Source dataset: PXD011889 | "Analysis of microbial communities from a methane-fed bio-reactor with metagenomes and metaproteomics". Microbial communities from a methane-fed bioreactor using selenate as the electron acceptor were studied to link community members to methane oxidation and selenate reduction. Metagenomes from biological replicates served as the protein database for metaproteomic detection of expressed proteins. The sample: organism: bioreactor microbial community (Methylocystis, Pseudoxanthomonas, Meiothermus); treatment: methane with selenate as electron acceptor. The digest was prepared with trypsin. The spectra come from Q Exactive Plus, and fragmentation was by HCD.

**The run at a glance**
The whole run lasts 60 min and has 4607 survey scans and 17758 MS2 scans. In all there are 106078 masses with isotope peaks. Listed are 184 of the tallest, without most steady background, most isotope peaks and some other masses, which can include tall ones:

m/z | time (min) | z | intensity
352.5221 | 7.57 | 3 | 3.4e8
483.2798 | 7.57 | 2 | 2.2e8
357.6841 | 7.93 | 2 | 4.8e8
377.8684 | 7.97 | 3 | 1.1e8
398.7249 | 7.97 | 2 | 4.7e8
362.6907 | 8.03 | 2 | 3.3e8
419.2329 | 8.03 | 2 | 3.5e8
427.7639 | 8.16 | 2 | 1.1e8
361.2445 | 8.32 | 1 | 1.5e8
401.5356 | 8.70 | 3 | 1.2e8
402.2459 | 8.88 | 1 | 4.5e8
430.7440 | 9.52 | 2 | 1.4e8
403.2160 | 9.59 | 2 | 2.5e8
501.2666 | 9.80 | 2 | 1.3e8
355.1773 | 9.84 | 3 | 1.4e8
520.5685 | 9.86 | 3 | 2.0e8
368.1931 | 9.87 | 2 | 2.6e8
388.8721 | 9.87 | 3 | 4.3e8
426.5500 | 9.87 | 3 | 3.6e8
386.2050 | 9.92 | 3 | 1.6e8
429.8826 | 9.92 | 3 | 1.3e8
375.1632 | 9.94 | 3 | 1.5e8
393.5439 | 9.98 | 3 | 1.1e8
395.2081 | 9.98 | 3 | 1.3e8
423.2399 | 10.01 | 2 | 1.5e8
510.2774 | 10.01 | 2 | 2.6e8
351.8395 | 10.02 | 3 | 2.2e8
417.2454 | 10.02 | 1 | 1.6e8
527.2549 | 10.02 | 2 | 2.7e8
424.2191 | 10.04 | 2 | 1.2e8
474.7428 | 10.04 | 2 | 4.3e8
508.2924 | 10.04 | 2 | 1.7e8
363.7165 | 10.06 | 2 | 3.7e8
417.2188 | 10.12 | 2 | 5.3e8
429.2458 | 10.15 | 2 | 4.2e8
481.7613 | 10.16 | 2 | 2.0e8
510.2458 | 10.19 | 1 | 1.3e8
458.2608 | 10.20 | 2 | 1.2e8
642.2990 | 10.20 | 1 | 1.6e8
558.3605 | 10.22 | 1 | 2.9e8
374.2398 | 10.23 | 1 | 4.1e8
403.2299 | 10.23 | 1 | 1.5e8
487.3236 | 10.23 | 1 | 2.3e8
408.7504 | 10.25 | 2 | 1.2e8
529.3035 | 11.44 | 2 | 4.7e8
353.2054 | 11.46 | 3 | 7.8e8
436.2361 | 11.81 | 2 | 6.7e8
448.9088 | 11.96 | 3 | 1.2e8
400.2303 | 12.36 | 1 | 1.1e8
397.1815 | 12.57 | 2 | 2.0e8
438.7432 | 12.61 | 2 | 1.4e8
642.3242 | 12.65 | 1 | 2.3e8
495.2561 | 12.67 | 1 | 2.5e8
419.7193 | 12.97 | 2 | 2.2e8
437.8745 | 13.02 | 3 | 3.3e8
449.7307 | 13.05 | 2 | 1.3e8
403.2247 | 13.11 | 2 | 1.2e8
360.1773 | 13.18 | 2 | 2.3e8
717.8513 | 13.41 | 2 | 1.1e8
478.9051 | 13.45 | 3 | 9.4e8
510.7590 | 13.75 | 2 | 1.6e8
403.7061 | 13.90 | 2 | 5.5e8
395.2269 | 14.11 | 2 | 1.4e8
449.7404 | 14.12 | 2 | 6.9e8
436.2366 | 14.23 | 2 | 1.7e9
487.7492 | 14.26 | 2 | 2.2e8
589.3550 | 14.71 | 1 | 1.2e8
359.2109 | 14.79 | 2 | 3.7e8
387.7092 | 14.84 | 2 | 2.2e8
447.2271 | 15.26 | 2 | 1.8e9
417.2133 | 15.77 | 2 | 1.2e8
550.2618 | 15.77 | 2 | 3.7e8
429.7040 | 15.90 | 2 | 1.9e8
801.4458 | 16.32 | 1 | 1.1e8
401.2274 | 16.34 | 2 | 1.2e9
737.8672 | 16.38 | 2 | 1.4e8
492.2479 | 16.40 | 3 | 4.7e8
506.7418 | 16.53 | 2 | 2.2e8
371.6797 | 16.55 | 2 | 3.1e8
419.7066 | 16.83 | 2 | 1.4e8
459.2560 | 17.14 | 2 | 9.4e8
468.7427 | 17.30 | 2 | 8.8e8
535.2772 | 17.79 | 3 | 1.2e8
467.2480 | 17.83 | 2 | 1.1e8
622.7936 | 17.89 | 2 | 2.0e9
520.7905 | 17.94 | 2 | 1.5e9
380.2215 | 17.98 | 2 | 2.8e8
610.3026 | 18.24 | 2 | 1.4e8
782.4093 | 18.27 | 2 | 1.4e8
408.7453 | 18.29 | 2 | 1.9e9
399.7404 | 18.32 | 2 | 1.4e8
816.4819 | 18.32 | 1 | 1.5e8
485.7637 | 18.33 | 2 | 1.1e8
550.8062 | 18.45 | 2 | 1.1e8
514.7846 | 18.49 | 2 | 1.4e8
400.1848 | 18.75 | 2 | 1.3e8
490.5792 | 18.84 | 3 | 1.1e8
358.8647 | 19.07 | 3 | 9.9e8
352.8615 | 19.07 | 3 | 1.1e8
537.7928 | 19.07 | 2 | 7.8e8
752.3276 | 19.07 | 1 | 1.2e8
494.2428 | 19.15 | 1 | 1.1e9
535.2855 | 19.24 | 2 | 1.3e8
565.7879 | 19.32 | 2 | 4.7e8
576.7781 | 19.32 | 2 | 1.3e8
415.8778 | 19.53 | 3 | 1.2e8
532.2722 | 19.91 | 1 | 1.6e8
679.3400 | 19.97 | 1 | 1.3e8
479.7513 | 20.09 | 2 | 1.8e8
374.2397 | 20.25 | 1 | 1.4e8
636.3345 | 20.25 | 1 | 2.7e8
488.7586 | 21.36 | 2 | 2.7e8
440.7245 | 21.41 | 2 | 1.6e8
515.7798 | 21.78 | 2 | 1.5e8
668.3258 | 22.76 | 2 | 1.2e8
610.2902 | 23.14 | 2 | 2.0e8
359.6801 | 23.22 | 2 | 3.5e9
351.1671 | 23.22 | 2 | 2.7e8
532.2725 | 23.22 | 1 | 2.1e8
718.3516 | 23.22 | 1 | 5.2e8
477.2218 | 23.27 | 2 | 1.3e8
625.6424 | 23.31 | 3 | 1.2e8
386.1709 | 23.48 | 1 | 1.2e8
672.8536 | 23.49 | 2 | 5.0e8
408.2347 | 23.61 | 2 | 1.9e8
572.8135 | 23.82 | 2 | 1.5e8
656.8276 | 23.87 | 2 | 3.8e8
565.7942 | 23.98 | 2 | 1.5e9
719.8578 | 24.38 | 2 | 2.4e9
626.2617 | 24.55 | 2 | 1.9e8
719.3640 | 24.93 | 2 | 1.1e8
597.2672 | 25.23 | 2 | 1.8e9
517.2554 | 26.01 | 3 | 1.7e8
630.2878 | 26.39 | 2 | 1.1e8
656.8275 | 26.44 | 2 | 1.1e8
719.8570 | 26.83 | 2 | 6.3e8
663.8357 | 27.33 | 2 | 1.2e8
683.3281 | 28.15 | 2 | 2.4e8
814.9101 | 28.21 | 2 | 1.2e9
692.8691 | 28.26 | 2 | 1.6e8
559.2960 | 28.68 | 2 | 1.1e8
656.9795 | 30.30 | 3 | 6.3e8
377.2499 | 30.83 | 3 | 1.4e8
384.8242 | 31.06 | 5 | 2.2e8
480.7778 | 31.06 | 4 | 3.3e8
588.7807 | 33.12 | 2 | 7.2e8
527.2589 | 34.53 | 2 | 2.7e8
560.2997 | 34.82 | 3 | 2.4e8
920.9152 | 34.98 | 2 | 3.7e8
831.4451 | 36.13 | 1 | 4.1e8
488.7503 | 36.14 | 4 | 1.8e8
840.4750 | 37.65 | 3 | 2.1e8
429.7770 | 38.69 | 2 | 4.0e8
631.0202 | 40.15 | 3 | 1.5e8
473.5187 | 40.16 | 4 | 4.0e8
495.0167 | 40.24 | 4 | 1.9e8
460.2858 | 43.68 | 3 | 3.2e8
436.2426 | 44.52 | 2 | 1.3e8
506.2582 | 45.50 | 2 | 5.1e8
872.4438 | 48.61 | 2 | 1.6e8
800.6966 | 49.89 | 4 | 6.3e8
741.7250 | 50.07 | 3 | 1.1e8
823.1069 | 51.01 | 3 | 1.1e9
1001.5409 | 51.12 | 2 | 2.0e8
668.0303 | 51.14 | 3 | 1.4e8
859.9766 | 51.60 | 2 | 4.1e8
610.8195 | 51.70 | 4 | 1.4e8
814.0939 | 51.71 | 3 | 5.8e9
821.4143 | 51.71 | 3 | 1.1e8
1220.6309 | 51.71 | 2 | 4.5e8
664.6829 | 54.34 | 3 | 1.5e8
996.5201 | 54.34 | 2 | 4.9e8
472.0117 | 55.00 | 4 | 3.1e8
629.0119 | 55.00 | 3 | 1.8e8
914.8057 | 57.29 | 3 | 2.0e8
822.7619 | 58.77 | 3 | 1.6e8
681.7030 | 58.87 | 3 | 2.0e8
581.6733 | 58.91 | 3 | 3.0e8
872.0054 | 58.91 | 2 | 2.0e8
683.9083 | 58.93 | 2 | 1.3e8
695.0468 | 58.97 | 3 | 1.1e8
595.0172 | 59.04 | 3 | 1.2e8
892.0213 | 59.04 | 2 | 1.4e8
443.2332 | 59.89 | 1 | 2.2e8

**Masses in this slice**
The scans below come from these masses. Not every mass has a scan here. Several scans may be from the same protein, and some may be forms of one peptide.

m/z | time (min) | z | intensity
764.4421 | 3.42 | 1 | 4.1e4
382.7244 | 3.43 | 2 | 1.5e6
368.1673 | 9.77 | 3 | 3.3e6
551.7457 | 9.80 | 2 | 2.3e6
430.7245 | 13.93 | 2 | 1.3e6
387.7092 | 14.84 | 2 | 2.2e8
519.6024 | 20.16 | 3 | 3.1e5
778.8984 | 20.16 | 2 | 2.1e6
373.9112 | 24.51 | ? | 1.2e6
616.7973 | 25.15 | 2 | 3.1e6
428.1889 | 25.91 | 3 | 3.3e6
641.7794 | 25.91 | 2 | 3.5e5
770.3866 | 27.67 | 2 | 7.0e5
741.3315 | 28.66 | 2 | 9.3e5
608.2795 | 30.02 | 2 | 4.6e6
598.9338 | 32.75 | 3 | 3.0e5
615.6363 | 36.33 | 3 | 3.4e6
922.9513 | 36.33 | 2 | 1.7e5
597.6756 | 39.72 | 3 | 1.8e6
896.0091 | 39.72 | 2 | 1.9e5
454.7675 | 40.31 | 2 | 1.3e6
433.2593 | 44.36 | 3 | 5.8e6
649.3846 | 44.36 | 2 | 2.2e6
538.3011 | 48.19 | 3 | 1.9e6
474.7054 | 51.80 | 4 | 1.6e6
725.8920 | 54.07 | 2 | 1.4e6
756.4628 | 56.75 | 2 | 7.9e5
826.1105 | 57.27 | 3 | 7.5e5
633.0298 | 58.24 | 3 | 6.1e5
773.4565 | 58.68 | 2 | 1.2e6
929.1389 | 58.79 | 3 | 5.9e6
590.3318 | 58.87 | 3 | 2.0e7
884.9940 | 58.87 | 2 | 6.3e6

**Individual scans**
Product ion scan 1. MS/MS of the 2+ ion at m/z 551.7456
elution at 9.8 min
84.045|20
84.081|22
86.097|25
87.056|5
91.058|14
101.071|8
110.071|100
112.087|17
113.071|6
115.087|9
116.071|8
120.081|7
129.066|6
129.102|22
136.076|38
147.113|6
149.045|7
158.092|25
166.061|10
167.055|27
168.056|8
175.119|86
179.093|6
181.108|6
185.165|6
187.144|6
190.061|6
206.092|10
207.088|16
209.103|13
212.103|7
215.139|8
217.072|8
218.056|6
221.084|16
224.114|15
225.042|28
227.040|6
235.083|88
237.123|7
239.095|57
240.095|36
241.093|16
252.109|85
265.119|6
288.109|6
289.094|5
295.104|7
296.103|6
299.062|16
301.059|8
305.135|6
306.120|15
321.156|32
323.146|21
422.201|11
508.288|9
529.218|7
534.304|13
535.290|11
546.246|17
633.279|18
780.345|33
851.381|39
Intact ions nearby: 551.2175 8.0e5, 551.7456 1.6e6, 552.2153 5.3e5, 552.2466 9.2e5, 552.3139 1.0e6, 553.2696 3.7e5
Sequences that fit:
#1 NHAFSPNC(cam)R 0.99
Protein: Uncharacterized protein (LMG27198_20050, A0A9W6GTY1, Methylocystis echinoides)
Fragment matches: imm. H (110.071) | b(2)-NH3+ (235.083) | y(1)+ (175.119) | b(2)+ (252.109) | y(7)+ (851.381) | y(6)+ (780.345) | y(1)-NH3+ (158.092) | b(3)+ (323.146) | y(5)+ (633.279) | y(4)+ (546.246) | imm. R-NH3 (112.087) | b(3)-NH3+ (306.120) | a(2)+ (224.114) | int HA (209.103) | int PN (212.103) | imm. F (120.081) | y(4)-NH3+ (529.218) | int HA-CO (181.108) | b(3)-H2O+ (305.135) | a(1)+ (87.056)

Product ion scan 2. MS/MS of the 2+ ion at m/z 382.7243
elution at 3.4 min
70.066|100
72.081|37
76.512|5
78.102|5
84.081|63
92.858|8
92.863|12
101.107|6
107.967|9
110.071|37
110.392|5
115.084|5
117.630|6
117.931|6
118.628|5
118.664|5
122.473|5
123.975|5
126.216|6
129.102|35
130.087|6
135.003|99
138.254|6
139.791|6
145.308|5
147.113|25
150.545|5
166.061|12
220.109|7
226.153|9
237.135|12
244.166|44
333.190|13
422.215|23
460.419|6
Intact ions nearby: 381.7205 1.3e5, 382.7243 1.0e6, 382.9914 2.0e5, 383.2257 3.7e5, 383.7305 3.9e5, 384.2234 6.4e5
Sequences that fit:
#1 VHGGAVPK 0.85
Protein: Elongation factor G (LMG27198_11140, A0A9W6LR67, Methylocystis echinoides)
Fragment matches: imm. P (70.066) | imm. K-NH3 (84.081) | y(2)+ (244.166) | imm. V (72.081) | imm. H (110.071) | y(1)-H2O+ (129.102) | y(1)+ (147.113) | b(5)+ (422.215) | y(7)++ (333.190) | b(2)+ (237.135) | y(1)-NH3+ (130.087) | imm. K (101.107)

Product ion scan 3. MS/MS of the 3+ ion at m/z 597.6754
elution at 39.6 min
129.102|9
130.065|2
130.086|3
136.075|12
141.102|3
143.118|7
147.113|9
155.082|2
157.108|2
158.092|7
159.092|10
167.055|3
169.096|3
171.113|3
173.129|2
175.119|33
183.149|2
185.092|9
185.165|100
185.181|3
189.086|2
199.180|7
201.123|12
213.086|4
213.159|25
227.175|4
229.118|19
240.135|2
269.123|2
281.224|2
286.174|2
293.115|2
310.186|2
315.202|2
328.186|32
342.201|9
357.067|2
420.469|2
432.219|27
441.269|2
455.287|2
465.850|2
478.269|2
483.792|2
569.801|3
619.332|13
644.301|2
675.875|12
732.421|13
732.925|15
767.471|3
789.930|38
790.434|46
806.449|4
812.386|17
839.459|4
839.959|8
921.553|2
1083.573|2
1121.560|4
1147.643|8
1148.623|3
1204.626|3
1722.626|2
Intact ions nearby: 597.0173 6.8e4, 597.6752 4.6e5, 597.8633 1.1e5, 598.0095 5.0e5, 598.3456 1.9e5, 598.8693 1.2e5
Sequences that fit:
#1 IVDIIVGLRPAPDQER 0.99
Protein: Ammonium transporter (amtB, A0A9W6LRR1, Methylocystis echinoides)
Fragment matches: a(2)+ (185.165) | y(14)++ isotope (790.434) | y(14)++ (789.930) | y(1)+ (175.119) | b(3)+ (328.186) | y(3)+ (432.219) | b(2)+ (213.159) | int DI (229.118) | y(7)+ (812.386) | y(13)++ isotope (732.925) | y(13)++ (732.421) | y(11)++ (619.332) | int DI-CO (201.123) | y(12)++ (675.875) | int PD-CO (185.092) | int DII (342.201) | y(15)++ isotope (839.959) | int II-CO (199.180) | y(1)-NH3+ (158.092) | int GL-CO (143.118) | y(10)-NH3+ (1121.560) | y(15)++ (839.459) | int PD (213.086) | int II (227.175) | int PA-CO (141.102) | int PA (169.096) | int GL (171.113) | y(10)++ (569.801) | b(4)+ (441.269) | y(5)+ (644.301) | y(1)-H2O+ (157.108)

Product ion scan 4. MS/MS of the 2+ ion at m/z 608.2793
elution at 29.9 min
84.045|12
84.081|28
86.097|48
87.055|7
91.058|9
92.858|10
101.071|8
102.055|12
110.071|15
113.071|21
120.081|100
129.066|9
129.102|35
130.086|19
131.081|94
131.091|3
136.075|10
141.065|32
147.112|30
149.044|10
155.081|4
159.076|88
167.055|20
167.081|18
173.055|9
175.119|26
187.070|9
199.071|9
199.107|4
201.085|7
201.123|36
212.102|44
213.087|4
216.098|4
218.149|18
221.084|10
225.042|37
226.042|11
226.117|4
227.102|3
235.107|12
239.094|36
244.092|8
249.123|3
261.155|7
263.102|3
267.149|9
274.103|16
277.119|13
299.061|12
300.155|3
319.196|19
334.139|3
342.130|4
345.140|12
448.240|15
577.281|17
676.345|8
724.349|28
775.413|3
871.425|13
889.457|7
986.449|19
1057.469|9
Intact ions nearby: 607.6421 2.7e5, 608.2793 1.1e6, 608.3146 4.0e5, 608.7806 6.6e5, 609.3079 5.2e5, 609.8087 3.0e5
Sequences that fit:
#1 ASADFFEETAK 0.99
Protein: Aspartyl/glutamyl-tRNA(Asn/Gln) amidotransferase subunit B (gatB, A0A9W6GV88, Methylocystis echinoides)
Fragment matches: imm. F (120.081) | a(2)+ (131.081) | b(2)+ (159.076) | b(3)-H2O+ (212.102) | y(2)-NH3+ (201.123) | y(1)-H2O+ (129.102) | b(2)-H2O+ (141.065) | y(1)+ (147.112) | imm. K-NH3 (84.081) | y(6)+ (724.349) | y(3)+ (319.196) | y(8)+ (986.449) | y(1)-NH3+ (130.086) | y(2)+ (218.149) | y(5)+ (577.281) | int SAD (274.103) | y(4)+ (448.240) | y(7)+ (871.425) | int FE (277.119) | int DF-CO (235.107) | imm. E-H2O (84.045) | b(4)+ (345.140) | imm. E (102.055) | y(9)+ (1057.469) | int AD (187.070) | y(1)-NH3+ isotope (131.091) | int ADF (334.139) | int FE-CO (249.123) | int DF (263.102)

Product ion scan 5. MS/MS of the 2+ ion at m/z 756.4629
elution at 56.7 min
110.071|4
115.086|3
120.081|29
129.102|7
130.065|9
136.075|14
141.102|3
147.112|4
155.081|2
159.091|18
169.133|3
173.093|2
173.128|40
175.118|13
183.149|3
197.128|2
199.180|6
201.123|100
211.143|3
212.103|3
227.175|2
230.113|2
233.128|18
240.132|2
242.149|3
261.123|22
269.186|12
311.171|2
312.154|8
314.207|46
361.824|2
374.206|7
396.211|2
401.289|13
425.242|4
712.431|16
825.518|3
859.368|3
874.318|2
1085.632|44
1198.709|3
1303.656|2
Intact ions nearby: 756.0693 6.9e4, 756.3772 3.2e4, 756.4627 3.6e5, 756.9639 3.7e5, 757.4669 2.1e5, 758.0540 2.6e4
Sequences that fit:
#1 SLIIPYLPVDLLR 0.99
Protein: Ubiquinone biosynthesis protein UbiH (F7D13_14995, A0ABX6EL45, Methylocystis rosea)
Fragment matches: b(2)+ (201.123) | b(3)+ (314.207) | y(9)+ (1085.632) | a(2)+ (173.128) | int PY (261.123) | int PY-CO (233.128) | y(6)+ (712.431) | imm. Y (136.075) | y(1)+ (175.118) | y(3)+ (401.289) | int PVD (312.154) | int IPY (374.206) | int LI-CO (199.180) | int LPVD (425.242) | int IP (211.143) | int PV-CO (169.133) | y(7)+ (825.518) | y(10)+ (1198.709) | int IP-CO (183.149) | int LI (227.175) | int PV (197.128)

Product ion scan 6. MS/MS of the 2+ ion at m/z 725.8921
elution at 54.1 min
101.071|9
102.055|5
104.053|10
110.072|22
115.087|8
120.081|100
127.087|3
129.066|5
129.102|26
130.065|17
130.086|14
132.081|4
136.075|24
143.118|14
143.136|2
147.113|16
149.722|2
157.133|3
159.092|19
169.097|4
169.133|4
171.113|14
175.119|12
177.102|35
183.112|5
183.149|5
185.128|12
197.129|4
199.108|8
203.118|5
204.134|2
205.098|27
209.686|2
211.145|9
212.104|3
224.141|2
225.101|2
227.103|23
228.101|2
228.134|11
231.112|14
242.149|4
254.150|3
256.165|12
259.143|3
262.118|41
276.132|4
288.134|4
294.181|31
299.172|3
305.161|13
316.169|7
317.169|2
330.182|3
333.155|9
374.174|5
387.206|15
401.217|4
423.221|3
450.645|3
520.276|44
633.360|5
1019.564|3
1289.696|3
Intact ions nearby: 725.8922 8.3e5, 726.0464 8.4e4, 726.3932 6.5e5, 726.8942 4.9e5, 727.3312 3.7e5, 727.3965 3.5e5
Sequences that fit:
#1 GFGAVALAMIPEFK 0.99
Protein: Acetylornithine deacetylase (LMG27198_28680, A0A9W6LSW7, Methylocystis echinoides)
Fragment matches: imm. F (120.081) | y(4)+ (520.276) | b(3)+ (262.118) | a(2)+ (177.102) | y(2)+ (294.181) | b(2)+ (205.098) | y(1)-H2O+ (129.102) | int PE (227.103) | y(1)+ (147.113) | int ALAM (387.206) | int AV (171.113) | y(1)-NH3+ (130.086) | int AV-CO (143.118) | a(4)+ (305.161) | int AL (185.128) | int ALA (256.165) | int GAV (228.134) | imm. M (104.053) | int GA-CO (101.071) | int IP (211.145) | b(4)+ (333.155) | int PE-CO (199.108) | int LAM (316.169) | imm. E (102.055) | int GA (129.066) | int IP-CO (183.149) | int PEF (374.174) | y(5)+ (633.360) | int FGA (276.132) | int AVA (242.149) | y(9)+ (1019.564) | int GAVA (299.172) | int AL-CO (157.133) | y(3)+ (423.221)

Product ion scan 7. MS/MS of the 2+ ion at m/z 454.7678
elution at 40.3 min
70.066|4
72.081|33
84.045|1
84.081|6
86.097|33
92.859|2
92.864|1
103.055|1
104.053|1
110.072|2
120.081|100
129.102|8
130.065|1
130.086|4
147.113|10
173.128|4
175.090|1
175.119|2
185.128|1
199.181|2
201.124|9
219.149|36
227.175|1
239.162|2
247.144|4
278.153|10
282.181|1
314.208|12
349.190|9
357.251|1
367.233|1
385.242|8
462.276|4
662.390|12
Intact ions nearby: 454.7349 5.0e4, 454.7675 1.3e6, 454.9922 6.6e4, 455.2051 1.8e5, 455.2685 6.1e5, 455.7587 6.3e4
Sequences that fit:
#1 FVSLLAMK 0.99
Protein: Histidinol dehydrogenase (hisD, A0A9W6GTL7, Methylocystis echinoides)
Fragment matches: imm. F (120.081) | a(2)+ (219.149) | imm. V (72.081) | imm. L/I (86.097) | int SLL (314.208) | y(6)+ (662.390) | y(2)+ (278.153) | y(1)+ (147.113) | int SL (201.124) | y(3)+ (349.190) | y(1)-H2O+ (129.102) | int SLLA (385.242) | imm. K-NH3 (84.081) | int SL-CO (173.128) | b(2)+ (247.144) | y(1)-NH3+ (130.086) | y(4)+ (462.276) | int LL-CO (199.181) | imm. M (104.053) | int LA (185.128) | int LL (227.175)

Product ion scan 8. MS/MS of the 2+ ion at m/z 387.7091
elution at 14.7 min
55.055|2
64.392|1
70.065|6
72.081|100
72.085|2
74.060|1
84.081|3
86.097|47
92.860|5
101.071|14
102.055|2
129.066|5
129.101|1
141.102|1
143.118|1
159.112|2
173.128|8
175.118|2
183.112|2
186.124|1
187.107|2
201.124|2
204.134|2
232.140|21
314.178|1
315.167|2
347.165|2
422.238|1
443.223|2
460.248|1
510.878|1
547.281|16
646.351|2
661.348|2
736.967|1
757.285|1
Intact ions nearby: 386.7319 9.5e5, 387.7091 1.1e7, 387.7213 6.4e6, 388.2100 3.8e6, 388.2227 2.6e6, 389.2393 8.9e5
Sequences that fit:
#1 GAVSLDGR 0.99
Protein: CoA ester lyase (F7D13_11800, A0ABX6EL79, Methylocystis rosea)
Fragment matches: imm. V (72.081) | imm. L/I (86.097) | y(2)+ (232.140) | y(5)+ (547.281) | a(2)+ (101.071) | int SL-CO (173.128) | b(2)+ (129.066) | int VS-CO (159.112) | y(4)-NH3+ (443.223) | y(1)+ (175.118) | int SL (201.124) | int SL-H2O (183.112) | b(4)+ (315.167) | int VS (187.107) | y(3)+ (347.165) | y(6)+ (646.351) | y(4)+ (460.248)

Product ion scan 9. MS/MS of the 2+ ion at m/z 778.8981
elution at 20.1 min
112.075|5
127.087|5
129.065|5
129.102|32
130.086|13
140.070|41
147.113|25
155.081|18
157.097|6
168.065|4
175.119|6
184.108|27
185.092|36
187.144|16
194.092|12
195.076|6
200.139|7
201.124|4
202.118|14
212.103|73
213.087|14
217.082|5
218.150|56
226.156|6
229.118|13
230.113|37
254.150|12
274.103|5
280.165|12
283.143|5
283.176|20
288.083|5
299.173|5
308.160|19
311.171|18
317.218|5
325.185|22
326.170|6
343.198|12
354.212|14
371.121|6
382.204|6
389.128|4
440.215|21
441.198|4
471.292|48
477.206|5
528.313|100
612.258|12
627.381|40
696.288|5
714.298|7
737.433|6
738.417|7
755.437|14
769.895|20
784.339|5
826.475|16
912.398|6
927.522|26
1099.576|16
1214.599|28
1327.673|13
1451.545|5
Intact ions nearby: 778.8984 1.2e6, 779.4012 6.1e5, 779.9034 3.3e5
Sequences that fit:
#1 QTIDGDTAQVGPGVAK 0.99
Protein: Protein FixA (F7D13_07615, A0ABX6EHK0, Methylocystis rosea)
Fragment matches: y(6)+ (528.313) | b(2)-H2O+ (212.103) | y(2)+ (218.150) | y(5)+ (471.292) | y(7)+ (627.381) | b(2)+ (230.113) | y(1)-H2O+ (129.102) | y(13)+ (1214.599) | y(10)+ (927.522) | y(1)+ (147.113) | b(3)-H2O+ (325.185) | b(4)-H2O+ (440.215) | precursor-H2O++ (769.895) | int GP (155.081) | int VGPG (311.171) | y(12)+ (1099.576) | y(9)+ (826.475) | b(2)-NH3+ (213.087) | a(2)+ (202.118) | y(8)+ (755.437) | y(1)-NH3+ (130.086) | y(14)+ (1327.673) | int ID (229.118) | int VGP (254.150) | b(3)+ (343.198) | b(6)-H2O+ (612.258) | y(8)-NH3+ (738.417) | y(2)-H2O+ (200.139) | b(7)-NH3+ (714.298) | b(9)-H2O+ (912.398) | b(3)-NH3+ (326.170) | int VG (157.097) | int DGD (288.083) | y(3)+ (317.218) | int AQV (299.173) | int GDT (274.103) | int DT (217.082) | b(8)-H2O+ (784.339) | int GP-CO (127.087) | b(4)-NH3+ (441.198) | int DGDT (389.128) | y(2)-NH3+ (201.124)

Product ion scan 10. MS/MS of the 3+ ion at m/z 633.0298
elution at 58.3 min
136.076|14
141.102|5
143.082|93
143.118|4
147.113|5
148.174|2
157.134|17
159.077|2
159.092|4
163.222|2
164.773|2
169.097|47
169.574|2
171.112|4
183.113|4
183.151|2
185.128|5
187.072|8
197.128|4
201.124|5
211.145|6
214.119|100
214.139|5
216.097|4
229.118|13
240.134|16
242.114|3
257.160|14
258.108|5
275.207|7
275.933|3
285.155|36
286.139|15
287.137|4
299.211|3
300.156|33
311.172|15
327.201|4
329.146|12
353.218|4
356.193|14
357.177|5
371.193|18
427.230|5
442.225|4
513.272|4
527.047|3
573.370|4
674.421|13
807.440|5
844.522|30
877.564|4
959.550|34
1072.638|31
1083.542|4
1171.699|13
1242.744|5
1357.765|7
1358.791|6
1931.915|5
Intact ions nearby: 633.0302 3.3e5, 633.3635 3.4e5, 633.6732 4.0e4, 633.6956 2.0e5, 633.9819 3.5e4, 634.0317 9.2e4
Sequences that fit:
#1 AAAAAAVDAVLDAITNALKK 0.85
Protein: Transcriptional regulator (LMG27198_08230, A0A9W6GS16, Methylocystis echinoides)
Fragment matches: b(3)+ (214.119) | b(2)+ (143.082) | b(4)+ (285.155) | int LDA (300.156) | int AVD (286.139) | b(5)+ (356.193) | a(4)+ (257.160) | y(6)+ (674.421) | y(2)+ (275.207) | int AAVD (357.177) | b(6)+ (427.230) | y(1)+ (147.113) | int TNA (287.137) | y(5)+ (573.370)

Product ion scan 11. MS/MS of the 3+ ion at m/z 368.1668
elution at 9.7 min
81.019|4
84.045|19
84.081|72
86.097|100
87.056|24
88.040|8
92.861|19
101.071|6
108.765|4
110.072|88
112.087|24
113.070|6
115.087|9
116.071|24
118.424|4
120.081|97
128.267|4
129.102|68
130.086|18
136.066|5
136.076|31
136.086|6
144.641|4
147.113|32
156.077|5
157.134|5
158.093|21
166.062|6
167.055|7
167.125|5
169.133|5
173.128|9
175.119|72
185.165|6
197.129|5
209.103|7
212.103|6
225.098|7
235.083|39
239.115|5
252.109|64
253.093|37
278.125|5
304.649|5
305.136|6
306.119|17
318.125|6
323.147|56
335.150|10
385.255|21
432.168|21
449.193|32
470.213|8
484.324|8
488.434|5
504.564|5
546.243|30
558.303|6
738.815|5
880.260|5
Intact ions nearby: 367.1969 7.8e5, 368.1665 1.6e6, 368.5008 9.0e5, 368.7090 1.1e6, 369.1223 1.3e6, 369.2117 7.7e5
Same neutral mass as scan 1, at another charge and at about the same time. Recurring here: that scan's b(2)+, b(3)+, y(1)+ and y(4)+.
Sequences that fit:
#1 NHAFSPNC(cam)R 0.99
Protein: Uncharacterized protein (LMG27198_20050, A0A9W6GTY1, Methylocystis echinoides)
Fragment matches: imm. F (120.081) | imm. H (110.072) | y(1)+ (175.119) | b(2)+ (252.109) | b(3)+ (323.147) | b(2)-NH3+ (235.083) | y(3)+ (449.193) | y(4)+ (546.243) | imm. R-NH3 (112.087) | a(1)+ (87.056) | y(1)-NH3+ (158.093) | y(3)-NH3+ (432.168) | b(3)-NH3+ (306.119) | y(2)+ (335.150) | b(4)+ (470.213) | int HA (209.103) | y(3)++ (225.098) | int PN (212.103) | y(2)-NH3+ (318.125) | b(3)-H2O+ (305.136)

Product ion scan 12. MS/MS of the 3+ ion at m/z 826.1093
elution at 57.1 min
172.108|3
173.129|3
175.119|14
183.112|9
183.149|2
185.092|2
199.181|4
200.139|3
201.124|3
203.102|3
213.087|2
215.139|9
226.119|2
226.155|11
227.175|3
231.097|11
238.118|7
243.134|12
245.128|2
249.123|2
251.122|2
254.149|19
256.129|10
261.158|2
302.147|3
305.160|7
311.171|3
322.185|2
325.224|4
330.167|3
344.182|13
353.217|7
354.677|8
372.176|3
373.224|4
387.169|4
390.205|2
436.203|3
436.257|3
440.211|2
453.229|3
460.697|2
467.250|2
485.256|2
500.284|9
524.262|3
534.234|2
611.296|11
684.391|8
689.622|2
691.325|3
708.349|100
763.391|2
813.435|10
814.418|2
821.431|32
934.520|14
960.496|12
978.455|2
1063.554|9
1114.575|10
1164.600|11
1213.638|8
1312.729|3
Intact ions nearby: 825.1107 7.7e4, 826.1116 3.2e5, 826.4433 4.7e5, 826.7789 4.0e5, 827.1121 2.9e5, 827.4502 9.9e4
Sequences that fit:
#1 AKEELLEFPGVVTELLPSAMFR 0.99
Protein: Translation initiation factor IF-1 (infA, A0A3G8M4T0, Methylocystis rosea)
Fragment matches: y(6)+ (708.349) | y(7)+ (821.431) | int PGV (254.149) | y(1)+ (175.119) | y(8)+ (934.520) | int TEL (344.182) | b(8)+ (960.496) | int EL (243.134) | y(10)+ (1164.600) | y(5)+ (611.296) | int TE (231.097) | int PSA (256.129) | b(7)+ (813.435) | b(10)+ (1114.575) | int EL-CO (215.139) | y(9)+ (1063.554) | b(2)-NH3+ (183.112) | y(6)++ (354.677) | b(11)+ (1213.638) | b(6)+ (684.391) | int PSA-H2O (238.118) | y(2)-NH3+ (305.160) | int PGVV (353.217) | int PSAM (387.169) | int LL-CO (199.181) | y(4)+ (524.262) | int FPG (302.147) | b(2)+ (200.139) | y(6)-NH3+ (691.325) | int EEL (372.176) | int VTE (330.167) | y(3)-NH3+ (436.203) | b(3)-H2O+ (311.171) | int LL (227.175) | int VT (201.124) | b(12)+ (1312.729) | int TE-CO (203.102) | int VT-CO (173.129) | y(3)+ (453.229) | b(14)-NH3++ (763.391) | int FP (245.128) | int PS (185.092) | int PSAMF (534.234) | int LEF (390.205) | y(2)+ (322.185) | b(4)-H2O+ (440.211) | int EELL (485.256) | int TE-H2O (213.087)

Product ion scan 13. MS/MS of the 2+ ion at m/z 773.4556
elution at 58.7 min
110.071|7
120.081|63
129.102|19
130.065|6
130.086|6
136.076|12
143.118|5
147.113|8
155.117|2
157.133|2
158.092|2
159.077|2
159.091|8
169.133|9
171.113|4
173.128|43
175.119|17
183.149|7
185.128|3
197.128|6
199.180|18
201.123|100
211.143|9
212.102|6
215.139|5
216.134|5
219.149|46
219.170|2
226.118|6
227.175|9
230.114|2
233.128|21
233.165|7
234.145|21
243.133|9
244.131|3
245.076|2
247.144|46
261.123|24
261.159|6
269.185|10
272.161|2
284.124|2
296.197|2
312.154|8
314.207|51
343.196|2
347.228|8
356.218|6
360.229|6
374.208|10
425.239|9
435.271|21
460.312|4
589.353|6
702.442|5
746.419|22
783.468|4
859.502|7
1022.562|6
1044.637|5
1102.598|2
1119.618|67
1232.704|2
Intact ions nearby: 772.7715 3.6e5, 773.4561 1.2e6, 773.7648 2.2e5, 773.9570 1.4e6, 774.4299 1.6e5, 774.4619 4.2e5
Sequences that fit:
#1 SLIIPYLPVDLFR 0.99
Protein: 2-octaprenyl-6-methoxyphenyl hydroxylase (LMG27198_21060, A0A9W6LS97, Methylocystis echinoides)
Fragment matches: b(2)+ (201.123) | y(9)+ (1119.618) | imm. F (120.081) | b(3)+ (314.207) | a(2)+ (173.128) | int PY (261.123) | y(6)+ (746.419) | int PY-CO (233.128) | y(3)+ (435.271) | int LI-CO (199.180) | y(1)+ (175.119) | imm. Y (136.076) | int IPY (374.208) | int IP (211.143) | int PV-CO (169.133) | int LI (227.175) | int LPVD (425.239) | int PVD (312.154) | y(7)+ (859.502) | int LF-CO (233.165) | int IP-CO (183.149) | y(8)+ (1022.562) | int PV (197.128) | int LF (261.159) | y(1)-NH3+ (158.092) | y(10)+ (1232.704) | b(3)-H2O+ (296.197) | y(9)-NH3+ (1102.598)

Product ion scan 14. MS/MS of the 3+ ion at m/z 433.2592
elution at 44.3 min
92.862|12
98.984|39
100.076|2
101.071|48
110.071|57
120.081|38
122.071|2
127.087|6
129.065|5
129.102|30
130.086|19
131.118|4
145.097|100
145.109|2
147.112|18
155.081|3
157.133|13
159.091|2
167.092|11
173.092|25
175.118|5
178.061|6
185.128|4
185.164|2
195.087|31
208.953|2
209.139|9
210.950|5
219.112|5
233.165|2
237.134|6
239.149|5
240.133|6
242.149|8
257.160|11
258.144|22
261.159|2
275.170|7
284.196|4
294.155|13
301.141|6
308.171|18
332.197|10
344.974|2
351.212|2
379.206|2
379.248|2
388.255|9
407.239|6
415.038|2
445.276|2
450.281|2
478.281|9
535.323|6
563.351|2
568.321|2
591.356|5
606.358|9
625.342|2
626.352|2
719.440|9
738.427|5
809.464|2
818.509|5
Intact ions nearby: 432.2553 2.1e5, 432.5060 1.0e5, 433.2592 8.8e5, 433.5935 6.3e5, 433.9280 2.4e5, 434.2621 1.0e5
Sequences that fit:
#1 TAIGHVLAFLQK 0.99
Protein: DUF2267 domain-containing protein (LMG27198_24740, A0A9W6GUW1, Methylocystis echinoides)
Fragment matches: a(2)+ (145.097) | imm. H (110.071) | imm. Q (101.071) | imm. F (120.081) | int GH (195.087) | y(1)-H2O+ (129.102) | b(2)+ (173.092) | y(2)-NH3+ (258.144) | y(1)-NH3+ (130.086) | y(1)+ (147.112) | int IGH (308.171) | int AI-CO (157.133) | int GHV (294.155) | y(2)-H2O+ (257.160) | int GH-CO (167.092) | int LAF (332.197) | y(5)+ (606.358) | y(3)+ (388.255) | y(6)+ (719.440) | int HV-CO (209.139) | int LQ (242.149) | y(2)+ (275.170) | y(4)+ (535.323) | int IGHV (407.239) | int HV (237.134) | y(7)+ (818.509) | int AF (219.112) | int VLA (284.196) | int AI (185.128) | b(2)-H2O+ (155.081) | int FL (261.159) | int FL-CO (233.165) | int LAFL (445.276) | int AIGH (379.206)

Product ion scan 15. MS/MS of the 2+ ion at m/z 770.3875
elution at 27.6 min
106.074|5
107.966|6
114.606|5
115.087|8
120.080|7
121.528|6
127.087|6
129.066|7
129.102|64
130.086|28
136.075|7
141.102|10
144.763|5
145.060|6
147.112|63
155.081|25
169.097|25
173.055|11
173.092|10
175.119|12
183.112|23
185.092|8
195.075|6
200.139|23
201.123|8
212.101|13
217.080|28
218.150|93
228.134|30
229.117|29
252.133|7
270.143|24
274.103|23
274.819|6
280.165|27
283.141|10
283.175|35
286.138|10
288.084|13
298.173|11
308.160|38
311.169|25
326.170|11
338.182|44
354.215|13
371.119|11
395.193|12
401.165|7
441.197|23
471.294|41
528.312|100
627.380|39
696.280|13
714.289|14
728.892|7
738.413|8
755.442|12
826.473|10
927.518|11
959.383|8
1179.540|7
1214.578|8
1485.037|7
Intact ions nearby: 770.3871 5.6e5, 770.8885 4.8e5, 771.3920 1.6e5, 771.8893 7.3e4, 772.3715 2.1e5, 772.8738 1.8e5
Compared with scan 9, the neutral mass is about 17.02 Da lighter. Recurring here: scan 9's y(2)+, y(5)+, y(6)+, y(7)+, y(8)+, y(9)+, y(10)+ and y(13)+. Shifted by that mass: scan 9's b(3)+ to 326.170.
Sequences that fit:
#1 (pyro)-QTIDGDTAQVGPGVAK 0.99
Protein: Protein FixA (F7D13_07615, A0ABX6EHK0, Methylocystis rosea)
Fragment matches: y(6)+ (528.312) | y(2)+ (218.150) | y(1)-H2O+ (129.102) | y(1)+ (147.112) | y(5)+ (471.294) | y(7)+ (627.380) | b(3)-H2O+ (308.160) | int QV (228.134) | int ID (229.117) | y(1)-NH3+ (130.086) | int DT (217.080) | int GP (155.081) | int VGPG (311.169) | b(4)+ (441.197) | int GDT (274.103) | y(2)-H2O+ (200.139) | b(7)+ (714.289) | int GPG (212.101) | int DGD (288.084) | b(7)-H2O+ (696.280) | y(8)+ (755.442) | b(3)+ (326.170) | y(10)+ (927.518) | a(3)+ (298.173) | int DG (173.055) | int TA (173.092) | y(9)+ (826.473) | int IDG (286.138) | a(2)+ (185.092) | y(8)-NH3+ (738.413) | y(2)-NH3+ (201.123) | y(13)+ (1214.578) | int IDGD (401.165) | b(2)-H2O+ (195.075) | int GP-CO (127.087) | int DG-CO (145.060)

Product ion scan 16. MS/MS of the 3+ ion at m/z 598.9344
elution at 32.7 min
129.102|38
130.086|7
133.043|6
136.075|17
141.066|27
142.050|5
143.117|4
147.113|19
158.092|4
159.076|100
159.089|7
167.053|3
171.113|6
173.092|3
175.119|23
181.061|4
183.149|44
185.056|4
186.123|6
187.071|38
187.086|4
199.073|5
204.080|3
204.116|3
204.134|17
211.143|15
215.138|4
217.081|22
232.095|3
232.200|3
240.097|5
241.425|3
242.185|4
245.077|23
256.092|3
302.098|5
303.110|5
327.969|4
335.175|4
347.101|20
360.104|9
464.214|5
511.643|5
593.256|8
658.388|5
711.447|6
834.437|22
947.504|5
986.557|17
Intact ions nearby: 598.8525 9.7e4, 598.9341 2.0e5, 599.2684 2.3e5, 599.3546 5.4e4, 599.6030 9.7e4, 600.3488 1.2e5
Sequences that fit: unidentified

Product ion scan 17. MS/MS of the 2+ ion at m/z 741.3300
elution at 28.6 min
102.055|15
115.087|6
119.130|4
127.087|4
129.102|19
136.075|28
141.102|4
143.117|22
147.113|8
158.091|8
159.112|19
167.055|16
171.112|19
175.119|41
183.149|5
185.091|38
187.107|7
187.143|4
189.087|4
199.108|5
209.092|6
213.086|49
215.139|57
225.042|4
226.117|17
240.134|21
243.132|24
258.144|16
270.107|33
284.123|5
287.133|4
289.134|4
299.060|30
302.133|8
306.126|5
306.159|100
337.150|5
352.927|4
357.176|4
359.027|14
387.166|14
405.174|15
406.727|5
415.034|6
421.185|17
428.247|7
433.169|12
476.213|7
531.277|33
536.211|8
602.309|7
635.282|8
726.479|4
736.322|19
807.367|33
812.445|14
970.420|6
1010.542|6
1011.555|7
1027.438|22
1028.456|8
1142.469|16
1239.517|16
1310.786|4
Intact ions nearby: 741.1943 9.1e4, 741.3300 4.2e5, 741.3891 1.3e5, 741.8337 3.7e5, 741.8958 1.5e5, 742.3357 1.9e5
Sequences that fit:
#1 IEPDGYATVDDMR 0.99
Protein: GSCFA domain-containing protein (EHO51_02725, A0A3G8M1D5, Methylocystis rosea)
Fragment matches: y(2)+ (306.159) | a(2)+ (215.139) | int PD (213.086) | y(1)+ (175.119) | int PD-CO (185.091) | int PDG (270.107) | y(7)+ (807.367) | imm. Y (136.075) | b(2)+ (243.132) | y(9)+ (1027.438) | y(6)+ (736.322) | y(3)+ (421.185) | y(11)+ (1239.517) | y(10)+ (1142.469) | imm. E (102.055) | int PDGY (433.169) | y(4)+ (536.211) | y(5)+ (635.282) | y(1)-NH3+ (158.091) | y(8)+ (970.420) | y(2)-NH3+ (289.134)

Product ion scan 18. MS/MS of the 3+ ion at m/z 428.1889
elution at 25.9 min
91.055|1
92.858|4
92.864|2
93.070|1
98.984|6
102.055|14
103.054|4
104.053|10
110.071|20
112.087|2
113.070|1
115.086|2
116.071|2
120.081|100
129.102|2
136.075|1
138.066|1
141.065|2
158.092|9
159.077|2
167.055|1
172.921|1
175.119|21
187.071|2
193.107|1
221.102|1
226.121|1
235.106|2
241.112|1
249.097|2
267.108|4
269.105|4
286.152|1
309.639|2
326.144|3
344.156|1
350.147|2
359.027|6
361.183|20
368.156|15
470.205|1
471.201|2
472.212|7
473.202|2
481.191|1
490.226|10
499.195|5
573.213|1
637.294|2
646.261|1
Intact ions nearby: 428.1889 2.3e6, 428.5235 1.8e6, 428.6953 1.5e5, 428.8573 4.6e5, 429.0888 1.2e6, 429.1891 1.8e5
Sequences that fit:
#1 TEHMFFEGER 0.99
Protein: Pyruvate, phosphate dikinase (ppdK, A0A9W6GSG4, Methylocystis echinoides)
Fragment matches: imm. F (120.081) | y(1)+ (175.119) | y(3)+ (361.183) | imm. H (110.071) | b(3)+ (368.156) | imm. E (102.055) | imm. M (104.053) | y(4)+ (490.226) | y(1)-NH3+ (158.092) | y(4)-H2O+ (472.212) | b(4)+ (499.195) | int EH (267.108) | int HM (269.105) | y(5)+ (637.294) | b(3)-H2O+ (350.147) | int EG (187.071) | y(4)-NH3+ (473.202) | a(4)+ (471.201) | imm. R-NH3 (112.087) | int EH-H2O (249.097) | int EG-CO (159.077) | y(3)-NH3+ (344.156) | y(2)-H2O+ (286.152) | b(5)+ (646.261) | b(4)-H2O+ (481.191) | int HM-CO (241.112)

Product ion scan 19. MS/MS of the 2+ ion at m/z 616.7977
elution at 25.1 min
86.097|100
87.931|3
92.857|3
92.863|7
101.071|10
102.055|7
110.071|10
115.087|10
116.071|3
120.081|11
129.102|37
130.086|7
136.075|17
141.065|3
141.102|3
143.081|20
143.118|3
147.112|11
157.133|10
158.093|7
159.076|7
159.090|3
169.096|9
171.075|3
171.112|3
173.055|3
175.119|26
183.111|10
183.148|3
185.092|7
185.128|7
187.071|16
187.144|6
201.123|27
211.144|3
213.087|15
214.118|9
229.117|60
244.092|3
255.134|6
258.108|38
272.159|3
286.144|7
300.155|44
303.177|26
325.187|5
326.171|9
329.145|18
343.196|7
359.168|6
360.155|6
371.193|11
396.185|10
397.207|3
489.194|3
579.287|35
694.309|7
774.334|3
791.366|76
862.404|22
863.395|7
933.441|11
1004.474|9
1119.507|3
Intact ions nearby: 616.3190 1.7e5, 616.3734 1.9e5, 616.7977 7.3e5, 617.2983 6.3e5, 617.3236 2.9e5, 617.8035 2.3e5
Sequences that fit:
#1 LDAAAPDFEQR 0.99
Protein: Histidinol dehydrogenase (hisD, A0A9W6GTL7, Methylocystis echinoides)
Fragment matches: imm. L/I (86.097) | y(6)+ (791.366) | b(2)+ (229.117) | b(3)+ (300.155) | int EQ (258.108) | y(4)+ (579.287) | a(2)+ (201.123) | y(1)+ (175.119) | y(2)+ (303.177) | y(7)+ (862.404) | int AA (143.081) | int DAAA (329.145) | int DA (187.071) | int PD (213.087) | imm. F (120.081) | y(8)+ (933.441) | b(4)+ (371.193) | y(6)++ (396.185) | int AA-CO (115.087) | imm. Q (101.071) | y(9)+ (1004.474) | int AP (169.096) | int AAA (214.118) | y(5)+ (694.309) | int DA-CO (159.076) | int PD-CO (185.092) | imm. E (102.055) | a(4)+ (343.196) | y(1)-NH3+ (158.093) | int PDF (360.155) | y(10)+ (1119.507) | int AP-CO (141.102) | y(6)-NH3+ (774.334) | int PDFE (489.194) | a(3)+ (272.159)

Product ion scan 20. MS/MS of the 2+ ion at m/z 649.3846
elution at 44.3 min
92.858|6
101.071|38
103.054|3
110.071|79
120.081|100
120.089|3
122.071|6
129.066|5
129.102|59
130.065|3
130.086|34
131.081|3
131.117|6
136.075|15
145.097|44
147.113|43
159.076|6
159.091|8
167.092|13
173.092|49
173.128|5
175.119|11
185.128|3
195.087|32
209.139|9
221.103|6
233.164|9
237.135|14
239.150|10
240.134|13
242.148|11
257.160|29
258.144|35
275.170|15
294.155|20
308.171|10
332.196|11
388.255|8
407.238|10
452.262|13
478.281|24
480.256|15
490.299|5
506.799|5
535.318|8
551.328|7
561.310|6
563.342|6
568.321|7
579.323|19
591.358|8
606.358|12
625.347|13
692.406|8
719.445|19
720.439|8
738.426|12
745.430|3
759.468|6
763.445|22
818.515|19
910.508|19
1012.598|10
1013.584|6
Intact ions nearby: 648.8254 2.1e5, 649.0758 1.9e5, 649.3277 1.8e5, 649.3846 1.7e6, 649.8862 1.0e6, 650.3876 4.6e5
The same neutral mass as scan 14, in a different charge state and at about the same time. The peaks in common include that scan's b(2)+, y(1)+, y(2)+, y(3)+, y(4)+, y(5)+, y(6)+ and y(7)+.
Sequences that fit:
#1 TAIGHVLAFLQK 0.99
Protein: DUF2267 domain-containing protein (LMG27198_24740, A0A9W6GUW1, Methylocystis echinoides)
Fragment matches: imm. F (120.081) | imm. H (110.071) | y(1)-H2O+ (129.102) | b(2)+ (173.092) | a(2)+ (145.097) | y(1)+ (147.113) | imm. Q (101.071) | y(2)-NH3+ (258.144) | y(1)-NH3+ (130.086) | int GH (195.087) | y(2)-H2O+ (257.160) | b(8)+ (763.445) | int GHV (294.155) | y(6)+ (719.445) | b(9)+ (910.508) | y(7)+ (818.515) | b(6)+ (579.323) | y(2)+ (275.170) | b(5)+ (480.256) | int HV (237.135) | a(5)+ (452.262) | int GH-CO (167.092) | y(5)+ (606.358) | int LQ (242.148) | int LAF (332.196) | int IGH (308.171) | y(9)+ (1012.598) | int IGHV (407.238) | int HV-CO (209.139) | y(4)+ (535.318) | b(7)+ (692.406) | y(3)+ (388.255) | a(6)+ (551.328) | y(10)++ (563.342) | b(6)-H2O+ (561.310) | y(9)++ (506.799) | int AI (185.128) | b(8)-H2O+ (745.430)

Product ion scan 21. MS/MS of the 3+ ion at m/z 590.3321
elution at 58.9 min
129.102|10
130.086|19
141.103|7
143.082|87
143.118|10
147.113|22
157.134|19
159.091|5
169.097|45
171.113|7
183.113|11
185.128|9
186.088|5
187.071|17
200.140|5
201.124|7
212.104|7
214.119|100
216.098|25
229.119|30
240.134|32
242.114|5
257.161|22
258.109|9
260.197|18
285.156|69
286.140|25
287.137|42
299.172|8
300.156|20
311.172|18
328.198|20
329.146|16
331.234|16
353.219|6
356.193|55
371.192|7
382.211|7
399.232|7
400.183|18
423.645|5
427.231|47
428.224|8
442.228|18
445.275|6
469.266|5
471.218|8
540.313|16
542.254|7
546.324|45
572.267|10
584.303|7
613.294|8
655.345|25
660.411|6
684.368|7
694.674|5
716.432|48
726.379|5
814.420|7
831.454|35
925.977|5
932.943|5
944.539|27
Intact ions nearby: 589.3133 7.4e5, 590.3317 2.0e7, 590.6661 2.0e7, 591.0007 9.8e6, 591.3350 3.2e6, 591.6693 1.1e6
Against scan 10, this peptide measures about 128.09 Da lighter. Recurring here: that scan's b(2)+, b(3)+, b(4)+, b(5)+, b(6)+ and y(1)+. Shifted by that mass: that scan's y(5)+ to 445.275 (y(4)+ here), y(6)+ to 546.324 (y(5)+ here).
Sequences that fit:
#1 AAAAAAVDAVLDAITNALK 0.98
Protein: Transcriptional regulator (LMG27198_08230, A0A9W6GS16, Methylocystis echinoides)
Fragment matches: b(3)+ (214.119) | b(2)+ (143.082) | b(4)+ (285.156) | b(5)+ (356.193) | b(6)+ (427.231) | y(5)+ (546.324) | int TNA (287.137) | int AVD (286.140) | y(1)+ (147.113) | a(4)+ (257.161) | a(5)+ (328.198) | int LDA (300.156) | y(1)-NH3+ (130.086) | y(2)+ (260.197) | y(3)+ (331.234) | y(1)-H2O+ (129.102) | int NAL (299.172) | a(6)+ (399.232) | y(4)+ (445.275)

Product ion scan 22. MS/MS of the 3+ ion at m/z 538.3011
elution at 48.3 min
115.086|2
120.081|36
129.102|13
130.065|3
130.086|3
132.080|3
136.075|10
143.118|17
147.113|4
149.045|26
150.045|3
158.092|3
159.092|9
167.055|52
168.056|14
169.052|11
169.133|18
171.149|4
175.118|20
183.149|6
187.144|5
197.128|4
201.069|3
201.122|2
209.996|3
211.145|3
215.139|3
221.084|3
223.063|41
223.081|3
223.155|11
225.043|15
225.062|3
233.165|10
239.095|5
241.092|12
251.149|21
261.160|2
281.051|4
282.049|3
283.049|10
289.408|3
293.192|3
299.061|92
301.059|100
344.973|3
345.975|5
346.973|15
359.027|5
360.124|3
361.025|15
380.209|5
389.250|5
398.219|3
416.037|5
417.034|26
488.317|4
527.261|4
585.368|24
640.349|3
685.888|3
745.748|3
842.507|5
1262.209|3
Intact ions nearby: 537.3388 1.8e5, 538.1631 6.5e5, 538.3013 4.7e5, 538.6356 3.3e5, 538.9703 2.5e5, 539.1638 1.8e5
Sequences that fit:
#1 HLFEIM(ox)AGLPVTIR 0.99
Protein: Pyruvate, phosphate dikinase (ppdK, A0A9W6GSG4, Methylocystis echinoides)
Fragment matches: imm. F (120.081) | y(5)+ (585.368) | b(2)+ (251.149) | y(1)+ (175.118) | a(2)+ (223.155) | y(3)+ (389.250) | b(3)-H2O+ (380.209) | b(4)+ (527.261) | y(4)+ (488.317) | b(3)+ (398.219) | y(1)-NH3+ (158.092) | b(5)+ (640.349) | y(5)++ (293.192)

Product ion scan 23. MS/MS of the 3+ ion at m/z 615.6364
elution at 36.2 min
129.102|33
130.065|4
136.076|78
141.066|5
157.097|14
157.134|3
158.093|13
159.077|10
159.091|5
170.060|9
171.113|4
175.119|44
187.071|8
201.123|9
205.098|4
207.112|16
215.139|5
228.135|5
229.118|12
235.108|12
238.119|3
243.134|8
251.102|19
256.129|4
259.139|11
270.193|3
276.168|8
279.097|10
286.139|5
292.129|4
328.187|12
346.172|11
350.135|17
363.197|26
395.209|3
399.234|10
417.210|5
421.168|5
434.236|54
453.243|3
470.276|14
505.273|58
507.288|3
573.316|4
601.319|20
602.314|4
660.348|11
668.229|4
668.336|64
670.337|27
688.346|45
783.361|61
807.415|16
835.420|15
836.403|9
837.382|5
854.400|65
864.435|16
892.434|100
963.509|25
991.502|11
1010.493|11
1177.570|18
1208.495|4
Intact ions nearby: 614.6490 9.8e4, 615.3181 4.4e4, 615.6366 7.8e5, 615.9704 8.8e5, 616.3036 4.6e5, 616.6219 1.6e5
Sequences that fit:
#1 RLEAMSFGVADYAASTR 0.99
Protein: CoA ester lyase (F7D13_11800, A0ABX6EL79, Methylocystis rosea)
Fragment matches: b(8)+ (892.434) | imm. Y (136.076) | y(8)+ (854.400) | y(6)+ (668.336) | y(7)+ (783.361) | y(5)+ (505.273) | y(4)+ (434.236) | b(6)+ (688.346) | y(1)+ (175.119) | int GV-CO (129.102) | b(6)-H2O+ (670.337) | y(3)+ (363.197) | a(9)+ (963.509) | b(5)+ (601.319) | int DY-CO (251.102) | b(11)+ (1177.570) | int ADY (350.135) | int SF-CO (207.112) | a(7)+ (807.415) | a(8)+ (864.435) | b(7)+ (835.420) | b(4)+ (470.276) | int GV (157.097) | y(1)-NH3+ (158.093) | int SF (235.108) | y(2)-NH3+ (259.139) | b(9)+ (991.502) | y(10)+ (1010.493) | a(6)+ (660.348) | y(3)-NH3+ (346.172) | b(3)+ (399.234) | int DY (279.097) | int AS (159.077) | int LE (243.134) | int AD (187.071) | y(2)+ (276.168) | int AS-H2O (141.066) | int LE-CO (215.139) | int GVA (228.135) | y(4)-NH3+ (417.210) | y(8)-NH3+ (837.382) | int VAD (286.139) | int SFG (292.129) | a(5)+ (573.316) | int FG (205.098) | int VA (171.113) | b(4)-NH3+ (453.243) | b(2)+ (270.193)

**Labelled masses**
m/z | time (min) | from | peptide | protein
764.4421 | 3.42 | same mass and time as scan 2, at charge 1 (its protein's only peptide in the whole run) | VHGGAVPK | Elongation factor G (A0A9W6LR67) (rests on one peptide)
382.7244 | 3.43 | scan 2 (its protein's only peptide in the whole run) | VHGGAVPK | Elongation factor G (A0A9W6LR67) (rests on one peptide)
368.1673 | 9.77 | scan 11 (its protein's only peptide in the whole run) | NHAFSPNC(cam)R | Uncharacterized protein (A0A9W6GTY1) (rests on one peptide)
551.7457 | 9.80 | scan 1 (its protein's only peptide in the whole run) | NHAFSPNC(cam)R | Uncharacterized protein (A0A9W6GTY1) (rests on one peptide)
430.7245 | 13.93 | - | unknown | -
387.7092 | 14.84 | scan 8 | GAVSLDGR | CoA ester lyase (A0ABX6EL79)
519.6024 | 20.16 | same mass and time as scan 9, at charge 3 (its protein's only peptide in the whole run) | QTIDGDTAQVGPGVAK | Protein FixA (A0ABX6EHK0) (rests on one peptide)
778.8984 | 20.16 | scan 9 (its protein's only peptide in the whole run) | QTIDGDTAQVGPGVAK | Protein FixA (A0ABX6EHK0) (rests on one peptide)
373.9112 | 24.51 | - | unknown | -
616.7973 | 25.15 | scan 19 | LDAAAPDFEQR | hisD
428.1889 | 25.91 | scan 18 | TEHMFFEGER | ppdK
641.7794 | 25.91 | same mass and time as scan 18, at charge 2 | TEHMFFEGER | ppdK
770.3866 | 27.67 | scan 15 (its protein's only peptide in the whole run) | (pyro)-QTIDGDTAQVGPGVAK | Protein FixA (A0ABX6EHK0) (rests on one peptide)
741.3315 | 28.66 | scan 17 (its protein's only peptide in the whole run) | IEPDGYATVDDMR | GSCFA domain-containing protein (A0A3G8M1D5) (rests on one peptide)
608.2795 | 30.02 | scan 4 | ASADFFEETAK | gatB
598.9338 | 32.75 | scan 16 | unknown | -
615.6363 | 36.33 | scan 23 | RLEAMSFGVADYAASTR | CoA ester lyase (A0ABX6EL79)
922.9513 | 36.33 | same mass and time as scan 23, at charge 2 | RLEAMSFGVADYAASTR | CoA ester lyase (A0ABX6EL79)
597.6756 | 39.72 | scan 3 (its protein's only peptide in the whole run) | IVDIIVGLRPAPDQER | amtB (rests on one peptide)
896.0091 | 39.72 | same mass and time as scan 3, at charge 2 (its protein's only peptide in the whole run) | IVDIIVGLRPAPDQER | amtB (rests on one peptide)
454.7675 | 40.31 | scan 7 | FVSLLAMK | hisD
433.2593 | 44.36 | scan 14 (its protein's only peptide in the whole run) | TAIGHVLAFLQK | DUF2267 domain-containing protein (A0A9W6GUW1) (rests on one peptide)
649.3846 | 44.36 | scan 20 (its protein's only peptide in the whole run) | TAIGHVLAFLQK | DUF2267 domain-containing protein (A0A9W6GUW1) (rests on one peptide)
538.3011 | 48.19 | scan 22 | HLFEIM(ox)AGLPVTIR | ppdK
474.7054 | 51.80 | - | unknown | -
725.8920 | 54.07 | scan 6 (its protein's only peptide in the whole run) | GFGAVALAMIPEFK | Acetylornithine deacetylase (A0A9W6LSW7) (rests on one peptide)
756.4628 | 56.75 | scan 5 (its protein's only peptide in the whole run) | SLIIPYLPVDLLR | Ubiquinone biosynthesis protein UbiH (A0ABX6EL45) (rests on one peptide)
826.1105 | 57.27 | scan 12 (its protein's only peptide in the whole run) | AKEELLEFPGVVTELLPSAMFR | infA (rests on one peptide)
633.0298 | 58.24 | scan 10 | AAAAAAVDAVLDAITNALKK | Transcriptional regulator (A0A9W6GS16)
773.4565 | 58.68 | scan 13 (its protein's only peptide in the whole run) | SLIIPYLPVDLFR | 2-octaprenyl-6-methoxyphenyl hydroxylase (A0A9W6LS97) (rests on one peptide)
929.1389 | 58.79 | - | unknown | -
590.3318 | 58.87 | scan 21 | AAAAAAVDAVLDAITNALK | Transcriptional regulator (A0A9W6GS16)
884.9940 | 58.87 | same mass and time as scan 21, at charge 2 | AAAAAAVDAVLDAITNALK | Transcriptional regulator (A0A9W6GS16)

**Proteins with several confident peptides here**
- Scans 7 and 19: 2 peptides of Histidinol dehydrogenase (hisD, A0A9W6GTL7, Methylocystis echinoides). These scans cover residues 5-23 of its 433 residues.
- Scans 8 and 23: 2 peptides of CoA ester lyase (F7D13_11800, A0ABX6EL79, Methylocystis rosea). These scans cover residues 157-173 and 294-301 of its 323 residues.
- Scans 10 and 21: 2 peptides of Transcriptional regulator (LMG27198_08230, A0A9W6GS16, Methylocystis echinoides). These scans cover residues 19-38 of its 93 residues.
- Scans 18 and 22: 2 peptides of Pyruvate, phosphate dikinase (ppdK, A0A9W6GSG4, Methylocystis echinoides). These scans cover residues 575-584 and 617-630 of its 892 residues.